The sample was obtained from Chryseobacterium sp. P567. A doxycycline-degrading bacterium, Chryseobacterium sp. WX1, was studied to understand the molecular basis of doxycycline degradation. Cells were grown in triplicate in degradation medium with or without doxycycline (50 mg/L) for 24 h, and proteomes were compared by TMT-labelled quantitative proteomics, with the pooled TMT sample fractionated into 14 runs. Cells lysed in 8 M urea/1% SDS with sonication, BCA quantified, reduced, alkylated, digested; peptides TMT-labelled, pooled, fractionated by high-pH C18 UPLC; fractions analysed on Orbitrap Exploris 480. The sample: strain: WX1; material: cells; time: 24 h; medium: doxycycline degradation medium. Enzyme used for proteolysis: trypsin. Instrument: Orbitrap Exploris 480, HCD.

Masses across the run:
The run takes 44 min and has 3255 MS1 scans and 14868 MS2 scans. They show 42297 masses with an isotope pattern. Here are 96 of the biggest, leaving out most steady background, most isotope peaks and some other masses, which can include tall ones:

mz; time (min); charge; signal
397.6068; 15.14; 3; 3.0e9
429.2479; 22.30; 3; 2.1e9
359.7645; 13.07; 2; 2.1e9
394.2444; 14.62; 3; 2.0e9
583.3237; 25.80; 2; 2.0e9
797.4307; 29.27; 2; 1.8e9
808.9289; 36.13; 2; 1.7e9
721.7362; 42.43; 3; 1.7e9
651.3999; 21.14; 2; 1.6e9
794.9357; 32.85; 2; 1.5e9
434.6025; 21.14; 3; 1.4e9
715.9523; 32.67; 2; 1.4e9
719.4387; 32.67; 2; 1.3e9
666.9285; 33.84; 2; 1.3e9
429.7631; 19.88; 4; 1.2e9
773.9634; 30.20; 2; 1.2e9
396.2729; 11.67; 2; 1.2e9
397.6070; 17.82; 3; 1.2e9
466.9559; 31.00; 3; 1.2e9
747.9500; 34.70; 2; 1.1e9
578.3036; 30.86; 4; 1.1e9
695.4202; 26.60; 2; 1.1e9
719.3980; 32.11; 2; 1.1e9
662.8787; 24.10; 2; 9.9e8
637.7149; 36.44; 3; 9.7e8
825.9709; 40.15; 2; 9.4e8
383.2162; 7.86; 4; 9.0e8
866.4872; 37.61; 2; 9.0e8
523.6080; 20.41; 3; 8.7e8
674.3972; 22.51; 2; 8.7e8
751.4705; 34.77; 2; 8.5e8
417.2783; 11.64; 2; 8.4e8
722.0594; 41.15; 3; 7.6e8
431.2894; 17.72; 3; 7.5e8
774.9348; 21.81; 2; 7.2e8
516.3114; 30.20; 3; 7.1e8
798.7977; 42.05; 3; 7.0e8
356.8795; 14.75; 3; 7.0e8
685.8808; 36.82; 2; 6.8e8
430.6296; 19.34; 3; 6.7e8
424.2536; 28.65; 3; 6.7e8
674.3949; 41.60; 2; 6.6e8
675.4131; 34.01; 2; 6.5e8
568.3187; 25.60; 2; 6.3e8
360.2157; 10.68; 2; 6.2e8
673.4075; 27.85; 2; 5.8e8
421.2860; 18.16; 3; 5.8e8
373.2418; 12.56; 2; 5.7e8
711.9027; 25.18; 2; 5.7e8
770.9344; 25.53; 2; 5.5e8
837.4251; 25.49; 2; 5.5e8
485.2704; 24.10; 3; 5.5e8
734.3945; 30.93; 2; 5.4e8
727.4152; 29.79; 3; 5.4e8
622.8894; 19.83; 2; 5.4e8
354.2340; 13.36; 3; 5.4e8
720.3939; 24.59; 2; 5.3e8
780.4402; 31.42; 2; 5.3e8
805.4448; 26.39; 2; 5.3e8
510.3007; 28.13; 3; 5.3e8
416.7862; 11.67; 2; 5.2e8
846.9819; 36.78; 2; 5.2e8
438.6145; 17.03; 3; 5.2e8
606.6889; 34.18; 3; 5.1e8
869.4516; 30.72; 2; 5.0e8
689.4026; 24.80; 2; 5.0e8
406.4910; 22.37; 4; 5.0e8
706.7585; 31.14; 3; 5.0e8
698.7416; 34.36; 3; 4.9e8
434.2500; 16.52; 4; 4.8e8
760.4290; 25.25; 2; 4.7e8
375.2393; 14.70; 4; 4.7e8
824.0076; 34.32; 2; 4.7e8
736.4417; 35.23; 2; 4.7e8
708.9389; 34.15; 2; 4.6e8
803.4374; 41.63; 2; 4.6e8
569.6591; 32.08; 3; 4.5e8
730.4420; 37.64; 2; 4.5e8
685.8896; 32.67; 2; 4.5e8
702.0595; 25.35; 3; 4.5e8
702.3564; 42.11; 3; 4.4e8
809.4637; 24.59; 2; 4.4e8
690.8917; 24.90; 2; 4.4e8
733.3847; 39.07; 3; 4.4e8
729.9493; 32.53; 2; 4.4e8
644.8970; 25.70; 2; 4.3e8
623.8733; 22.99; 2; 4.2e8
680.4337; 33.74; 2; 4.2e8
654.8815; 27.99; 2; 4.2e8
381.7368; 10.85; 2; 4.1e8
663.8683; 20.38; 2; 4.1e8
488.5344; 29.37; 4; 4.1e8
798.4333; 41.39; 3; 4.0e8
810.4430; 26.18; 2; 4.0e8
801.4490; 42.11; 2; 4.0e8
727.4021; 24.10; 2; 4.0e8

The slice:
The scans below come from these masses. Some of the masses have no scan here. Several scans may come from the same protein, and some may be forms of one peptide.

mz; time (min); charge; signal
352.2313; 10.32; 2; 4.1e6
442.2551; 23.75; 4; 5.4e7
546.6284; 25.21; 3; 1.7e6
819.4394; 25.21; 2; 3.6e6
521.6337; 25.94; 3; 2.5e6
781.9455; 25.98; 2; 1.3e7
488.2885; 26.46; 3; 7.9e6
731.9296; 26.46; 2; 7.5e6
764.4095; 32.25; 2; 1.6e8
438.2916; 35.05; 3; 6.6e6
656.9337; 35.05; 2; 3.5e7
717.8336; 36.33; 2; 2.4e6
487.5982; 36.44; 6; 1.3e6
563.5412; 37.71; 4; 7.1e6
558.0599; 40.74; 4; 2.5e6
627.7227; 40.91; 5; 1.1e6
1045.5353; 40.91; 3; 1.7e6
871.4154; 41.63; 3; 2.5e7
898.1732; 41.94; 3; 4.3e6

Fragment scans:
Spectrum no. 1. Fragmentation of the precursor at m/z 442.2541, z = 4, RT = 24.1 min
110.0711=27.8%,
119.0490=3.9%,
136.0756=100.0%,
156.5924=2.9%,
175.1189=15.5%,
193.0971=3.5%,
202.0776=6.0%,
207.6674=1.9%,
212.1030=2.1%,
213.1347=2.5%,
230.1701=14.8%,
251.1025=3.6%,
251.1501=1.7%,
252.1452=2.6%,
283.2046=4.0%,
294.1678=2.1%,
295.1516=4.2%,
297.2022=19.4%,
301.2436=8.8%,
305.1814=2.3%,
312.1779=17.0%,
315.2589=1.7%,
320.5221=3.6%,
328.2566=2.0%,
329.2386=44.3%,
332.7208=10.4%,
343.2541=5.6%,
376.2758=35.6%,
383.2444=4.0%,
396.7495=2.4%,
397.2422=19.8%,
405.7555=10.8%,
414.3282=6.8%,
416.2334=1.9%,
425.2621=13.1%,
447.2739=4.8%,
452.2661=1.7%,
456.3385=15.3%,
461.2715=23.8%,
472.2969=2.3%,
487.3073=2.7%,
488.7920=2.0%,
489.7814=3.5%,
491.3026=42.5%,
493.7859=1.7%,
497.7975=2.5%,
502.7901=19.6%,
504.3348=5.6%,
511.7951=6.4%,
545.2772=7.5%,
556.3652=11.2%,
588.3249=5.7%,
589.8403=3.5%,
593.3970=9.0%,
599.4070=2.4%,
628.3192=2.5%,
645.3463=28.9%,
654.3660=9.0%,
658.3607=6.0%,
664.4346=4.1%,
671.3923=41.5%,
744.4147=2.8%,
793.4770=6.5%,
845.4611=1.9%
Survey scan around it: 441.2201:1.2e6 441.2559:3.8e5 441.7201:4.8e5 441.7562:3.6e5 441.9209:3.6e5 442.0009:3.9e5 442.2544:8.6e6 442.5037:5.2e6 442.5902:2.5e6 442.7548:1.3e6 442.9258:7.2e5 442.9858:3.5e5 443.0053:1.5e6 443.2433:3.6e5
Best candidate: [+229.1629]-ILHAEQTVGYIHR (prob. 99%)
Assignments: Imm-H 110.07 | Imm-Y 136.08 | y2++ 156.59 | y1 175.12 | y3++ 213.13 | whole tag 230.17 | LH internal 251.15 | y2-H2O 294.17 | y2-NH3 295.15 | b3++ 297.20 | y2 312.18 | a1 315.26 | b4++ 332.72 | b1 343.25 | b5++ 397.24 | y3 425.26 | b6-H2O++ 452.27 | b2 456.34 | b6++ 461.27 | b7-H2O++ 502.79 | b7++ 511.80 | y4 588.32 | b9++ 589.84 | b3 593.40 | y5-NH3 628.32 | y5 645.35 | b4 664.43 | y6 744.41 | b5 793.48 | y7 845.46

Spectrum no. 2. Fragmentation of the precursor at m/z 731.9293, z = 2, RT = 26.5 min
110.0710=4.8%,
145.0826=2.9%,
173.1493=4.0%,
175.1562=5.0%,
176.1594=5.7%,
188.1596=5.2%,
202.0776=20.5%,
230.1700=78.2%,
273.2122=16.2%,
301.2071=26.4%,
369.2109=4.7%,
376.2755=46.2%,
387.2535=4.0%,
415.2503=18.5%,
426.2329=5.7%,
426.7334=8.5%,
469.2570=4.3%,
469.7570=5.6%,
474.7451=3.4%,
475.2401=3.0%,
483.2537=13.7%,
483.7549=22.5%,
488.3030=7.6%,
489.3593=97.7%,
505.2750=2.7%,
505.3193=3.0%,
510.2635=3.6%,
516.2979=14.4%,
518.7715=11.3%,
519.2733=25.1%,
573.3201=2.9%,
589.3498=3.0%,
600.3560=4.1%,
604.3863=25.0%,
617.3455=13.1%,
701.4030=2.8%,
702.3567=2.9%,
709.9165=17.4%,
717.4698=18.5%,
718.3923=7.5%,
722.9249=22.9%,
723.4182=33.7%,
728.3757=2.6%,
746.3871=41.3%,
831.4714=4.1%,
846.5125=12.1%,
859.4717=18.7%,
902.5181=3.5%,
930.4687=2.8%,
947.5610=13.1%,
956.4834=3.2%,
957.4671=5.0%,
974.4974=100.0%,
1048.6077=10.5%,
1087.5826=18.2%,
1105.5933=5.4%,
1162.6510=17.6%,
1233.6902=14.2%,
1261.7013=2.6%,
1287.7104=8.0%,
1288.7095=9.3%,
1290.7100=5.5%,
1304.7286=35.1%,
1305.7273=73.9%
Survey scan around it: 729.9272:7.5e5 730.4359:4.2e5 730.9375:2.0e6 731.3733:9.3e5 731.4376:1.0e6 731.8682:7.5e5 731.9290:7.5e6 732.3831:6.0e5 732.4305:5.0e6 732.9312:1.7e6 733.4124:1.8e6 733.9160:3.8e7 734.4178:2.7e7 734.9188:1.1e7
Best candidate: [+229.1629]-ANTTEIDIK[+229.1629] (prob. 99%)
Assignments: whole tag 230.17 | a1 273.21 | b1 301.21 | y1 376.28 | a2 387.25 | b2 415.25 | a3 488.30 | y2 489.36 | b3 516.30 | y8-NH3++ 573.32 | a4 589.35 | y3 604.39 | b4 617.35 | y4 717.47 | a5 718.39 | p-H2O++ 722.92 | p-NH3++ 723.42 | b5-H2O 728.38 | b5 746.39 | a6 831.47 | y5 846.51 | b6 859.47 | y6 947.56 | b7-H2O 956.48 | b7-NH3 957.47 | b7 974.50 | y7 1048.61 | b8 1087.58 | y8 1162.65

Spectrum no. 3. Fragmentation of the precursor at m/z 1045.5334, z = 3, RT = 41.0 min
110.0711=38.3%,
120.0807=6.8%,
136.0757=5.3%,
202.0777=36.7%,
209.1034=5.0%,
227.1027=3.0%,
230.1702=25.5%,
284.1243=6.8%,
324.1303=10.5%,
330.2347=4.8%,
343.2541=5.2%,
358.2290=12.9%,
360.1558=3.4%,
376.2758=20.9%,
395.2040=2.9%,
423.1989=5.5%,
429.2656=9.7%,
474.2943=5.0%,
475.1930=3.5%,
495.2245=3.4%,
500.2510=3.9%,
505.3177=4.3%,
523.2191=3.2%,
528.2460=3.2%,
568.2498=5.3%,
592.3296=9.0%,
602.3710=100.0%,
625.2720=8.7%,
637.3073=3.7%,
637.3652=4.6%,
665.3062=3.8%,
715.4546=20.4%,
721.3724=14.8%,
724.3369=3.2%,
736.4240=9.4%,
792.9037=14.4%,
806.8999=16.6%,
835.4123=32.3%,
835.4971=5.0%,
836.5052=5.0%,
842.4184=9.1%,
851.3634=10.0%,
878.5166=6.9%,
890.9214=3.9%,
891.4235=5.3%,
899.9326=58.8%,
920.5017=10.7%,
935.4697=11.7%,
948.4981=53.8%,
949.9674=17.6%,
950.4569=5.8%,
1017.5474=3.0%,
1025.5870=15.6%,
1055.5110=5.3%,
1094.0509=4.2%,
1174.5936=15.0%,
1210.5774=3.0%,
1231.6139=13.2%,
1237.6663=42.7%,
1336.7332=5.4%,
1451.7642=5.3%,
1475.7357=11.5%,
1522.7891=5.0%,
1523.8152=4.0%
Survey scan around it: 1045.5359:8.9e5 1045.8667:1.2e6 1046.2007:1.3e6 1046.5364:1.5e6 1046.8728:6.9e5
Best candidate: [+229.1629]-QAYENLPEGPFHADVPDFYLPEK[+229.1629] (prob. 99%)
Assignments: Imm-H 110.07 | Imm-F 120.08 | Imm-Y 136.08 | HA internal 209.10 | PE internal 227.10 | whole tag 230.17 | PEG internal 284.12 | HAD internal 324.13 | a1 330.23 | b1 358.23 | PDF internal 360.16 | y1 376.28 | HADV internal 423.20 | b2 429.27 | y2 505.32 | PDFY internal 523.22 | PEGPF internal 528.25 | PFHAD internal 568.25 | b3 592.33 | y3 602.37 | PEGPFH internal 665.31 | y4 715.45 | b4 721.37 | b12++ 806.90 | b5 835.41 | b13++ 842.42 | y5 878.52 | b14-H2O++ 890.92 | b14-NH3++ 891.42 | b14++ 899.93 | a6 920.50 | b6 948.50 | y6 1025.59 | b17++ 1055.51 | y17++ 1094.05 | b8 1174.59 | b19++ 1210.58 | b9 1231.61 | y8 1237.67 | y9 1336.73 | y10 1451.76 | b11 1475.74 | y11 1522.79

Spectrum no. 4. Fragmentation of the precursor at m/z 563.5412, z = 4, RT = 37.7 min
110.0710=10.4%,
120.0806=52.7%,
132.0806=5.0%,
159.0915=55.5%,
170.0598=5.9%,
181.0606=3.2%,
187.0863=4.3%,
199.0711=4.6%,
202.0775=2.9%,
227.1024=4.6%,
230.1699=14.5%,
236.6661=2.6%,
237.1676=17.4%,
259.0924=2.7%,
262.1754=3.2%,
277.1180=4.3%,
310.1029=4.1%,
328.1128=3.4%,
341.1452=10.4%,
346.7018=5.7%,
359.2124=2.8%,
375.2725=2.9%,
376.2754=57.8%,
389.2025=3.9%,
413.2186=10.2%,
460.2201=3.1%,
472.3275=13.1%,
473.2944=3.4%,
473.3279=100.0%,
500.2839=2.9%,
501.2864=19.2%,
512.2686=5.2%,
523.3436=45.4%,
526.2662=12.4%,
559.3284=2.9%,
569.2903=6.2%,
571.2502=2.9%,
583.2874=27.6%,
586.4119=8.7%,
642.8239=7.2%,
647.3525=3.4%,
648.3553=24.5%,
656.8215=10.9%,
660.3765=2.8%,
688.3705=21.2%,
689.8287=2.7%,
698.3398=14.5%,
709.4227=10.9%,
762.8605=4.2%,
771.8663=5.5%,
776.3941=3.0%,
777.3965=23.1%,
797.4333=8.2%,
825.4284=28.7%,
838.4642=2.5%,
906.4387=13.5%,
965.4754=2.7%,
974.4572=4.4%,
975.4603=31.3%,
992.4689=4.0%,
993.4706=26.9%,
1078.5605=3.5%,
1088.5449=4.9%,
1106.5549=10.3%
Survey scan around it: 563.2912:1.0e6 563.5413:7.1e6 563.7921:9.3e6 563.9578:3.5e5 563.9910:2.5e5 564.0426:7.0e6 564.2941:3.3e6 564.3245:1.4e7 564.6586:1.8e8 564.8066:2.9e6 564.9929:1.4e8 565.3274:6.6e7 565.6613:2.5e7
Best candidate: [+229.1629]-EISEHPENFTEWFK[+229.1629] (prob. 99%)
Assignments: Imm-H 110.07 | Imm-F 120.08 | Imm-W 159.09 | PE internal 227.10 | whole tag 230.17 | y2++ 262.18 | PEN internal 341.15 | y3-NH3++ 346.70 | b1 359.21 | y1 376.28 | b5++ 413.22 | y2 523.34 | b7++ 526.27 | b3 559.33 | b8++ 583.29 | b9++ 656.82 | a4 660.38 | b4 688.37 | b10-H2O++ 698.34 | y3 709.42 | b11-H2O++ 762.86 | b11++ 771.87 | a5 797.43 | b5 825.43 | y4 838.46

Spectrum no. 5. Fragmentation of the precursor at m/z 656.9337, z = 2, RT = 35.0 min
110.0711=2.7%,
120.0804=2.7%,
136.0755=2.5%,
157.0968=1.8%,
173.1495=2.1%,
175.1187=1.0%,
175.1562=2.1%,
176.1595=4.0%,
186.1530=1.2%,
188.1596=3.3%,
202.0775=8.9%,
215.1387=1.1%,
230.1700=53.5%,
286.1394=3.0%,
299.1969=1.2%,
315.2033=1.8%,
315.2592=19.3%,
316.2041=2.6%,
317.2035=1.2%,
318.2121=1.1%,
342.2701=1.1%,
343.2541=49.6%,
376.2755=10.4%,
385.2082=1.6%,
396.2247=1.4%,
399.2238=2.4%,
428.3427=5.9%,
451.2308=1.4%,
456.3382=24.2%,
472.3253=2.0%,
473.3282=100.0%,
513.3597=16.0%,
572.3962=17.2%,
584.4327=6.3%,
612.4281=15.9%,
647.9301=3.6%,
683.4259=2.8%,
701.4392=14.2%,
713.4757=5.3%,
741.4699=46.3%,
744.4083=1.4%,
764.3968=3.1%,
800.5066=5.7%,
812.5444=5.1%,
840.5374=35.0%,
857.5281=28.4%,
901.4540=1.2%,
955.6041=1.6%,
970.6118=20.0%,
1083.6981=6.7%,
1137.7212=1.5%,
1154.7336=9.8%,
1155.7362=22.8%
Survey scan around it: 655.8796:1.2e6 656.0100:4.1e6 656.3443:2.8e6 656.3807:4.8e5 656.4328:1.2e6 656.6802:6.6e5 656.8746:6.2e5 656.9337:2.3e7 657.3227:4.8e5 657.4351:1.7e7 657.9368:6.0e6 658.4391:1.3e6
Best candidate: [+229.1629]-LIGVEVPK[+229.1629] (prob. 99%)
Assignments: GV internal 157.10 | whole tag 230.17 | GVE internal 286.14 | a1 315.26 | b1 343.25 | y1 376.28 | GVEV internal 385.21 | IGVE internal 399.22 | a2 428.34 | b2 456.34 | y2 473.33 | b3 513.36 | y3 572.40 | a4 584.43 | b4 612.43 | p-H2O++ 647.93 | y4-H2O 683.43 | y4 701.44 | a5 713.48 | b5 741.47 | y5 800.51 | a6 812.54 | b6 840.54 | y6 857.53 | y7 970.61

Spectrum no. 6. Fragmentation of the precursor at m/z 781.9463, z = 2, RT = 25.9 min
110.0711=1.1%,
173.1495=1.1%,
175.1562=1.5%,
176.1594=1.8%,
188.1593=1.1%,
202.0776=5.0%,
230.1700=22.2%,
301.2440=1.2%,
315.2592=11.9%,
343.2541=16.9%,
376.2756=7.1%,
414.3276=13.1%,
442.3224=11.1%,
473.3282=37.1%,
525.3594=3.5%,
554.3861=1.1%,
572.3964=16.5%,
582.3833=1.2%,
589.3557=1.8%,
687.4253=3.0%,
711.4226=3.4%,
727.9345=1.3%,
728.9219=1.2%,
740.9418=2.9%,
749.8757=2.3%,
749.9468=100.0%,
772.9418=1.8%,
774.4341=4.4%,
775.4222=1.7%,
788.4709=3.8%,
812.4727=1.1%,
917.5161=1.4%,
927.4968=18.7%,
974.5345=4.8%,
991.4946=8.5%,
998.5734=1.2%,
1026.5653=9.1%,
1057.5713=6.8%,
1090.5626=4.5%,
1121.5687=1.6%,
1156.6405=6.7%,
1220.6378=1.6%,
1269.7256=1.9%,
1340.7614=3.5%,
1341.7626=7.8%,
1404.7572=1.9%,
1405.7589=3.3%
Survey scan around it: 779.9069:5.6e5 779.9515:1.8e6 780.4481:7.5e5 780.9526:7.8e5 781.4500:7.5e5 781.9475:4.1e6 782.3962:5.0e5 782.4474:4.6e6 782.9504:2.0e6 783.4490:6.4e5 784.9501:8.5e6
Best candidate: [+229.1629]-IVM[+15.9949]GETDVPK[+229.1629] (prob. 99%)
Assignments: whole tag 230.17 | a1 315.26 | b1 343.25 | y1 376.28 | a2 414.33 | b2 442.32 | y2 473.33 | b3-CH4SO 525.36 | y3-H2O 554.39 | y3 572.40 | b4-CH4SO 582.38 | b3 589.36 | y4 687.43 | b5-CH4SO 711.42 | p-CH4SO++ 749.95 | p-H2O++ 772.94 | b5 775.42 | y5 788.47 | b6-CH4SO 812.47 | y6 917.52 | b7-CH4SO 927.50 | y7 974.53 | b7 991.49 | b8-CH4SO 1026.57 | y8-CH4SO 1057.57 | b8 1090.56 | y8 1121.57 | y9-CH4SO 1156.64 | y9 1220.64

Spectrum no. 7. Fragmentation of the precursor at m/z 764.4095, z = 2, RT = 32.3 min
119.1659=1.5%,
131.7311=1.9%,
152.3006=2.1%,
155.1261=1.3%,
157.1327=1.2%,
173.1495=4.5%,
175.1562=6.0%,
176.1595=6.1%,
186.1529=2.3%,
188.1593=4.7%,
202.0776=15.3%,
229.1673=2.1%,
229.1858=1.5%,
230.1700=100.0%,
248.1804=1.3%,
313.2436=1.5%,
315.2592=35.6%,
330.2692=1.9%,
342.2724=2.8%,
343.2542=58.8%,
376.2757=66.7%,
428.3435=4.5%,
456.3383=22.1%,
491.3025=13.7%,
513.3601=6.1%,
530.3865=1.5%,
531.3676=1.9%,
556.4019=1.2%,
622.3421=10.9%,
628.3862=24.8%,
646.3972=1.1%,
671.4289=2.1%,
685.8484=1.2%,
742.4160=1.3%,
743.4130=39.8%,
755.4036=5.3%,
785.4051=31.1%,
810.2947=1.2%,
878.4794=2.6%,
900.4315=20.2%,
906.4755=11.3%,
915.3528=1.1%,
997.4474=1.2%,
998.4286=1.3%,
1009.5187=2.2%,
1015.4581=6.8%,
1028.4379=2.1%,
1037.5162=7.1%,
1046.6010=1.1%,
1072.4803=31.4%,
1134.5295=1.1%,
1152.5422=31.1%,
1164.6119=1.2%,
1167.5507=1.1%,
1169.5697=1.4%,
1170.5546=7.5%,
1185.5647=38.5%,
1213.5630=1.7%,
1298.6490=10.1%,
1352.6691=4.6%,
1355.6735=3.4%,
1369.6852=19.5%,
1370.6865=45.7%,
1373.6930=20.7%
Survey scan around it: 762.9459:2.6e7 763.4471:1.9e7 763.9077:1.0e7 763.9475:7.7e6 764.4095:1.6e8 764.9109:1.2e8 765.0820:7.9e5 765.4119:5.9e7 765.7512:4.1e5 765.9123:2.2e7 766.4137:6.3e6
Best candidate: [+229.1629]-IIGDDYMDK[+229.1629] (prob. 99%)
Assignments: whole tag 230.17 | a1 315.26 | b1 343.25 | y1 376.28 | a2 428.34 | b2 456.34 | y2 491.30 | b3 513.36 | y3 622.34 | b4 628.39 | b5 743.41 | p-H2O++ 755.40 | y4 785.41 | a6 878.48 | y5 900.43 | b6 906.48 | y6-H2O 997.45 | y6-NH3 998.43 | a7 1009.52 | y6 1015.46 | b7 1037.52 | y7 1072.48 | b8-H2O 1134.53 | b8 1152.54 | y8-H2O 1167.55 | y8 1185.56

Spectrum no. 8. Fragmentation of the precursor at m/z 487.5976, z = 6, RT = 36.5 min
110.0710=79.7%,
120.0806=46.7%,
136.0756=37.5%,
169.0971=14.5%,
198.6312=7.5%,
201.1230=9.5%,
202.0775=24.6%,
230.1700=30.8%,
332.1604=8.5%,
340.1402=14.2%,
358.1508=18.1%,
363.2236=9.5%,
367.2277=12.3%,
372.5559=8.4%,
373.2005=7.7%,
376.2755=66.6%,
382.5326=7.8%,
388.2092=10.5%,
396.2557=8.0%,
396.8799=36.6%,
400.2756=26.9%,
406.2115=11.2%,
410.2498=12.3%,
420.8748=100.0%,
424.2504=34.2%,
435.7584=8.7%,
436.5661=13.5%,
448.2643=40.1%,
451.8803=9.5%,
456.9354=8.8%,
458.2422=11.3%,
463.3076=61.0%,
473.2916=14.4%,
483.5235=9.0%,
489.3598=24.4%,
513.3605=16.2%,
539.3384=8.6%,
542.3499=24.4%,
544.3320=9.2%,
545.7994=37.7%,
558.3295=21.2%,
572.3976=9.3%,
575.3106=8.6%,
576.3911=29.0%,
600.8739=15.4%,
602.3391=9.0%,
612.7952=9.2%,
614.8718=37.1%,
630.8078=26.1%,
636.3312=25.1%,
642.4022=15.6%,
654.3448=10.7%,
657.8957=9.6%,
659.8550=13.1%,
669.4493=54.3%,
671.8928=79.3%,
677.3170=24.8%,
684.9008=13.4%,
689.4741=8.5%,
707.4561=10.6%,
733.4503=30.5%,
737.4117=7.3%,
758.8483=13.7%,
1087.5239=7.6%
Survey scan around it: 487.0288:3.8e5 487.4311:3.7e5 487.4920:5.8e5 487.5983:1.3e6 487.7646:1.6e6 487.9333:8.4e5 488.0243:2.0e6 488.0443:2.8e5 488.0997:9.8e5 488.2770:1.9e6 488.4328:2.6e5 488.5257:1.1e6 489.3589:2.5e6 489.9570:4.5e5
Best candidate: [+229.1629]-GHPDLRPILNMEDLGYHPM[+15.9949]LK[+229.1629] (prob. 99%)
Assignments: Imm-H 110.07 | Imm-Y 136.08 | whole tag 230.17 | GYH internal 358.15 | y4++ 367.23 | b8+++ 372.56 | y1 376.28 | a2 396.26 | b9+++ 410.25 | b2 424.25 | y5++ 435.76 | b10+++ 448.26 | y2 489.36 | y7++ 545.80 | b8++ 558.33 | y3-CH4SO 572.40 | y8++ 602.34 | b9++ 614.87 | b4 636.33 | y9++ 659.86 | y4-CH4SO 669.45 | b10++ 671.89 | y4 733.45 | b11++ 737.41

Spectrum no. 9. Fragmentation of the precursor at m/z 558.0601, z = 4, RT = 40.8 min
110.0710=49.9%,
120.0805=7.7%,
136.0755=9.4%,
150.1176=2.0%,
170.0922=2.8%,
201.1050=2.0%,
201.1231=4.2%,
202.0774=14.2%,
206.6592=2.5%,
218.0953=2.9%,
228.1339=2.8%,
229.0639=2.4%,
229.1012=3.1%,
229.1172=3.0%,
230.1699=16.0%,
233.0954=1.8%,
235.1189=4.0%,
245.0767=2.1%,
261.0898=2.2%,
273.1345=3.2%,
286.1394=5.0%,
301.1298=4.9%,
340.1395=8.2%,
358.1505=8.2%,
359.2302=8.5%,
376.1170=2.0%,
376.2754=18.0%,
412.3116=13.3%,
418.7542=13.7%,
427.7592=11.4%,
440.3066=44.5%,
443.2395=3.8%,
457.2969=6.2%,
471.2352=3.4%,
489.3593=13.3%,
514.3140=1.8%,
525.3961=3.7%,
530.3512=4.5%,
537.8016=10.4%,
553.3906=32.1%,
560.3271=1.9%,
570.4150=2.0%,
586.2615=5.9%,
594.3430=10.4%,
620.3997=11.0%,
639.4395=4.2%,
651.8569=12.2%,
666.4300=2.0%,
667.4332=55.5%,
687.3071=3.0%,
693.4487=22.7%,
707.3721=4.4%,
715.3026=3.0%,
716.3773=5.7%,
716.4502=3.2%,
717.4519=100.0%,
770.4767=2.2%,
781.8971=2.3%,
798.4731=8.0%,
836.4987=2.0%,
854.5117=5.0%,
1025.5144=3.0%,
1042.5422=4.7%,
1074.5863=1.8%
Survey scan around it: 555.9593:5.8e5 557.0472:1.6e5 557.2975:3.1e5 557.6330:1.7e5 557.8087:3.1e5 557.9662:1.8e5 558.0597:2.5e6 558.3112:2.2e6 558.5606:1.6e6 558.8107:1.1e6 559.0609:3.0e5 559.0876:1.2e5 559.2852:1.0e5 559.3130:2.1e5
Best candidate: [+229.1629]-PILNMEDLGYHPMLK[+229.1629] (prob. 99%)
Assignments: Imm-H 110.07 | Imm-Y 136.08 | PM-CO internal 201.11 | DL-CO internal 201.12 | LN internal 228.13 | PM internal 229.10 | DL internal 229.12 | whole tag 230.17 | ME-CO internal 233.10 | HP internal 235.12 | ED internal 245.08 | ME internal 261.09 | YH-CO internal 273.13 | DLG internal 286.14 | YH internal 301.13 | GYH internal 358.15 | y4++ 359.23 | MED internal 376.12 | y1 376.28 | a2 412.31 | y5++ 427.76 | b2 440.31 | LGYH internal 471.24 | y2 489.36 | a3 525.40 | y7++ 537.80 | b3 553.39 | y8++ 594.34 | y3 620.40 | a4 639.44 | y9++ 651.86 | b4 667.43 | y10-H2O++ 707.37 | y10++ 716.38 | y4 717.45 | a5 770.48 | y11++ 781.90 | b5 798.47 | y5 854.51 | b7-NH3 1025.51 | b7 1042.54 | y7 1074.59

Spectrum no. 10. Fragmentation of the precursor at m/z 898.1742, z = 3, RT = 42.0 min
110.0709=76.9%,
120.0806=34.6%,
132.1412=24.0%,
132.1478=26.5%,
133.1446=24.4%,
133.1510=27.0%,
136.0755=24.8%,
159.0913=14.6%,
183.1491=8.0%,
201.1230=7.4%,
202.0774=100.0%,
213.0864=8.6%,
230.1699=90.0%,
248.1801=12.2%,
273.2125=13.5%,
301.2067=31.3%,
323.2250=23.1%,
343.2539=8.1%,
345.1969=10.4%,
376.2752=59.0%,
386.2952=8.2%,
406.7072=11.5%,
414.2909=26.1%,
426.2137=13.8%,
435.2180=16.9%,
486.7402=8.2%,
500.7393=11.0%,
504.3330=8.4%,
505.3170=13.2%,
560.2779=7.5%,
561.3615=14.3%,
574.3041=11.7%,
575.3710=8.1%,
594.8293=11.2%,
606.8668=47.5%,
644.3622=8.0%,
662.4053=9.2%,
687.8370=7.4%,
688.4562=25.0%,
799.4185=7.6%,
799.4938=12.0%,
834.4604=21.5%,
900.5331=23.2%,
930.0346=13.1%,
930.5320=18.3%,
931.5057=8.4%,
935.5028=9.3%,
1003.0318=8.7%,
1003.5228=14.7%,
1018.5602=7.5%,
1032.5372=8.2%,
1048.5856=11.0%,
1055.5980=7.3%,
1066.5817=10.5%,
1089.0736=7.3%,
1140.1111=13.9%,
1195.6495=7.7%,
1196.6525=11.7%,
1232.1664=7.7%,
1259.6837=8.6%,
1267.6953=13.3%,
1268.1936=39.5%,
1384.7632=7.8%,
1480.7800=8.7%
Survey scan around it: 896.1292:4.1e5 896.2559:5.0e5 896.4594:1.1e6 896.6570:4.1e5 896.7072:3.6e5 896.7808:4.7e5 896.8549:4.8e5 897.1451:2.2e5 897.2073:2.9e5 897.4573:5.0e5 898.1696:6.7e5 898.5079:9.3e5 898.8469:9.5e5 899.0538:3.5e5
Best candidate: unassigned

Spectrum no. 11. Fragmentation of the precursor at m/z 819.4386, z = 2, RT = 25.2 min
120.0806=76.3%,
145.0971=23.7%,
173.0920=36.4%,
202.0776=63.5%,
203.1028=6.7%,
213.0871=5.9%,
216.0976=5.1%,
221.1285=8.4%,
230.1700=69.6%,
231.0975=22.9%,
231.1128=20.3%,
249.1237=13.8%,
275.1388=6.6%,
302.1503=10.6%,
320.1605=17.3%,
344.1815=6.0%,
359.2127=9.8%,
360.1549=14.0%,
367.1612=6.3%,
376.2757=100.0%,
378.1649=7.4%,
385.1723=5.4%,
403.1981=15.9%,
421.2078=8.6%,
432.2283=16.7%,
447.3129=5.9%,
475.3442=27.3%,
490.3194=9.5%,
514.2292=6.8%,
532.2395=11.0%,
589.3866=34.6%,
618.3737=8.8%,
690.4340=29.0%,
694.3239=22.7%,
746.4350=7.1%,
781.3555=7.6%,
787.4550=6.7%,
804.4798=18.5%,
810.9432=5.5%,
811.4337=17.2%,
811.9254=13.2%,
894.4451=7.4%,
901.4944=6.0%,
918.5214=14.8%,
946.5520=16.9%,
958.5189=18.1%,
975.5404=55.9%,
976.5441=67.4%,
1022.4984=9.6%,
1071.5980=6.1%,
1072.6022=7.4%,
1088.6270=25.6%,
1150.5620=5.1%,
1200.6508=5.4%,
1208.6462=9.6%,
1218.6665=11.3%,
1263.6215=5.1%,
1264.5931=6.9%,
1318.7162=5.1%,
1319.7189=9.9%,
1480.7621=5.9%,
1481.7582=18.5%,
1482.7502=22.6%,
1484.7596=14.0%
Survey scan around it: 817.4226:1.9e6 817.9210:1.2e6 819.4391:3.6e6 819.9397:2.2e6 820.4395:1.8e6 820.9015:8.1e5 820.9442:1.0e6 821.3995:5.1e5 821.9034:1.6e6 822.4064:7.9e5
Best candidate: TAFTELGNNTNVK[+229.1629] (prob. 99%)
Assignments: Imm-F 120.08 | a2 145.10 | b2 173.09 | TE-CO internal 203.10 | TE-H2O internal 213.09 | NT internal 216.10 | FT-CO internal 221.13 | whole tag 230.17 | TE internal 231.10 | FT-H2O internal 231.11 | FT internal 249.12 | b3-H2O 302.15 | b3 320.16 | TEL internal 344.18 | FTE-H2O internal 360.15 | y1 376.28 | FTE internal 378.16 | b4-H2O 403.20 | b4 421.21 | y2 475.34 | b5-H2O 532.24 | y3 589.39 | y4 690.43 | y5-NH3 787.46 | y5 804.48 | y6-NH3 901.49 | y6 918.52 | y7-NH3 958.52 | y7 975.54 | y7 isotope 976.54 | y8-NH3 1071.60 | y8-NH3 isotope 1072.60 | y8 1088.63 | y9-NH3 1200.65 | y10 1318.72

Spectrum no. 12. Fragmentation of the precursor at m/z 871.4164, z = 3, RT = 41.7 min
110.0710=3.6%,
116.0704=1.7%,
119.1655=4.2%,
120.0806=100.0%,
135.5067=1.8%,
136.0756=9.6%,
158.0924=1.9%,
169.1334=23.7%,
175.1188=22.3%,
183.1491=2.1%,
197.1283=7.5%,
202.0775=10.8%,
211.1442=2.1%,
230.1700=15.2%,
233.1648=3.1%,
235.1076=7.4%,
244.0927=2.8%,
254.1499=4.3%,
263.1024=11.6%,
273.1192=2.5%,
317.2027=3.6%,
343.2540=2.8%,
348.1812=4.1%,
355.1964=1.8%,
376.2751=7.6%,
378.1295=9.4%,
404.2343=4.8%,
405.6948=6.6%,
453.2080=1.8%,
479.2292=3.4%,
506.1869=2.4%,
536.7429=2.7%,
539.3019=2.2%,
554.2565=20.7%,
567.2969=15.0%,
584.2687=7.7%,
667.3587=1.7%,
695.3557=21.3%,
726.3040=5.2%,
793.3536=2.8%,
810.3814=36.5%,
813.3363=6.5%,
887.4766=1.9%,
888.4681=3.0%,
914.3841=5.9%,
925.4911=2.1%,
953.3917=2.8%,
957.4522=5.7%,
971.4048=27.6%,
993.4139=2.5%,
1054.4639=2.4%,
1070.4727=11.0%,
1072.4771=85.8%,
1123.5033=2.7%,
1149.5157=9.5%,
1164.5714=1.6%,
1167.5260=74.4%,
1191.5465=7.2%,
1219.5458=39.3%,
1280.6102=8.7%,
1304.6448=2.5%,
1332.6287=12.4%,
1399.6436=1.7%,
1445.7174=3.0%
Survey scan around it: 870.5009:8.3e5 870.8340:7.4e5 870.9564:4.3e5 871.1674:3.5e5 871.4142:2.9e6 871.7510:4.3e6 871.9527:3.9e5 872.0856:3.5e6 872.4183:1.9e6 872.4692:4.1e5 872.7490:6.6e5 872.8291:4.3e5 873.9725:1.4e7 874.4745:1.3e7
Best candidate: [+229.1629]-SSYQDFDFIIPVGTSGDTYDR (prob. 99%)
Assignments: Imm-F 120.08 | Imm-Y 136.08 | y1-NH3 158.09 | PV-CO internal 169.13 | y1 175.12 | IP-CO internal 183.15 | PV internal 197.13 | IP internal 211.14 | whole tag 230.17 | DF-CO internal 235.11 | QD internal 244.09 | PVG internal 254.15 | DF internal 263.10 | y2-NH3 273.12 | b1 317.20 | PVGT internal 355.20 | DFD internal 378.13 | b2 404.23 | y3 453.21 | QDFD internal 506.19 | a3 539.30 | y4 554.26 | b3 567.30 | y11++ 584.27 | a4 667.36 | b4 695.36 | y6 726.30 | b5-NH3 793.35 | b5 810.38 | y7 813.34 | y8 914.38 | y9-H2O 953.39 | b6 957.45 | y9 971.40 | b7-H2O 1054.46 | y10 1070.47 | b7 1072.48 | y11-H2O 1149.52 | y11 1167.53 | a8 1191.55 | b8 1219.55 | y12 1280.61 | b9 1332.63 | b10 1445.72

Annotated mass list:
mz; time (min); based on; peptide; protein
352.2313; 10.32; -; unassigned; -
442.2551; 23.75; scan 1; [+229.1629]-ILHAEQTVGYIHR; nuoD
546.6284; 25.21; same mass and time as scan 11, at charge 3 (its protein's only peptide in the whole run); TAFTELGNNTNVK[+229.1629]; Serine protease (A0A411DPC0) (rests on one peptide)
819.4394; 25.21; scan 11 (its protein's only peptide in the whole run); TAFTELGNNTNVK[+229.1629]; Serine protease (A0A411DPC0) (rests on one peptide)
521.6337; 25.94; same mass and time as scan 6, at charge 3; [+229.1629]-IVM[+15.9949]GETDVPK[+229.1629]; nuoD
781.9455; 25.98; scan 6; [+229.1629]-IVM[+15.9949]GETDVPK[+229.1629]; nuoD
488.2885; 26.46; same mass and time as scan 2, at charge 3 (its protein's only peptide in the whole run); [+229.1629]-ANTTEIDIK[+229.1629]; uvrA (rests on one peptide)
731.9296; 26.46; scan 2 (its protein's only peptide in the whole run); [+229.1629]-ANTTEIDIK[+229.1629]; uvrA (rests on one peptide)
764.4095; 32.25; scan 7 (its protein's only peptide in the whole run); [+229.1629]-IIGDDYMDK[+229.1629]; a variant or close relative of Glycerol-3-phosphate cytidylyltransferase (A0A1Z3VYK0) (rests on one peptide)
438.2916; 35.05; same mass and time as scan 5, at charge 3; [+229.1629]-LIGVEVPK[+229.1629]; nuoD
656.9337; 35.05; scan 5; [+229.1629]-LIGVEVPK[+229.1629]; nuoD
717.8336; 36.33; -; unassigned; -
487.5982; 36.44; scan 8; [+229.1629]-GHPDLRPILNMEDLGYHPM[+15.9949]LK[+229.1629]; nuoC
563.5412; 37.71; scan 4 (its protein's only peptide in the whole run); [+229.1629]-EISEHPENFTEWFK[+229.1629]; a variant or close relative of Isopentenyl-diphosphate delta-isomerase (A0AAD0YZT2) (rests on one peptide)
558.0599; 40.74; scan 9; [+229.1629]-PILNMEDLGYHPMLK[+229.1629]; nuoC
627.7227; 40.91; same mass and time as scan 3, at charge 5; [+229.1629]-QAYENLPEGPFHADVPDFYLPEK[+229.1629]; nuoD
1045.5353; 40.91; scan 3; [+229.1629]-QAYENLPEGPFHADVPDFYLPEK[+229.1629]; nuoD
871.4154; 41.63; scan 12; [+229.1629]-SSYQDFDFIIPVGTSGDTYDR; nuoD
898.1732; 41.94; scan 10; unassigned; -

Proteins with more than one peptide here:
- Scans 1, 3, 5, 6 and 12: 5 peptides of NADH-quinone oxidoreductase subunit D (nuoD, A0A411DPH3, Chryseobacterium indologenes). These scans cover residues 50-62, 102-109, 253-273, 290-312 and 328-337 of its 407 residues.
- Scans 8 and 9: 2 peptides of NADH-quinone oxidoreductase subunit C (nuoC, A0A1Z3W8V6, Chryseobacterium indologenes). These scans cover residues 125-145 of its 164 residues.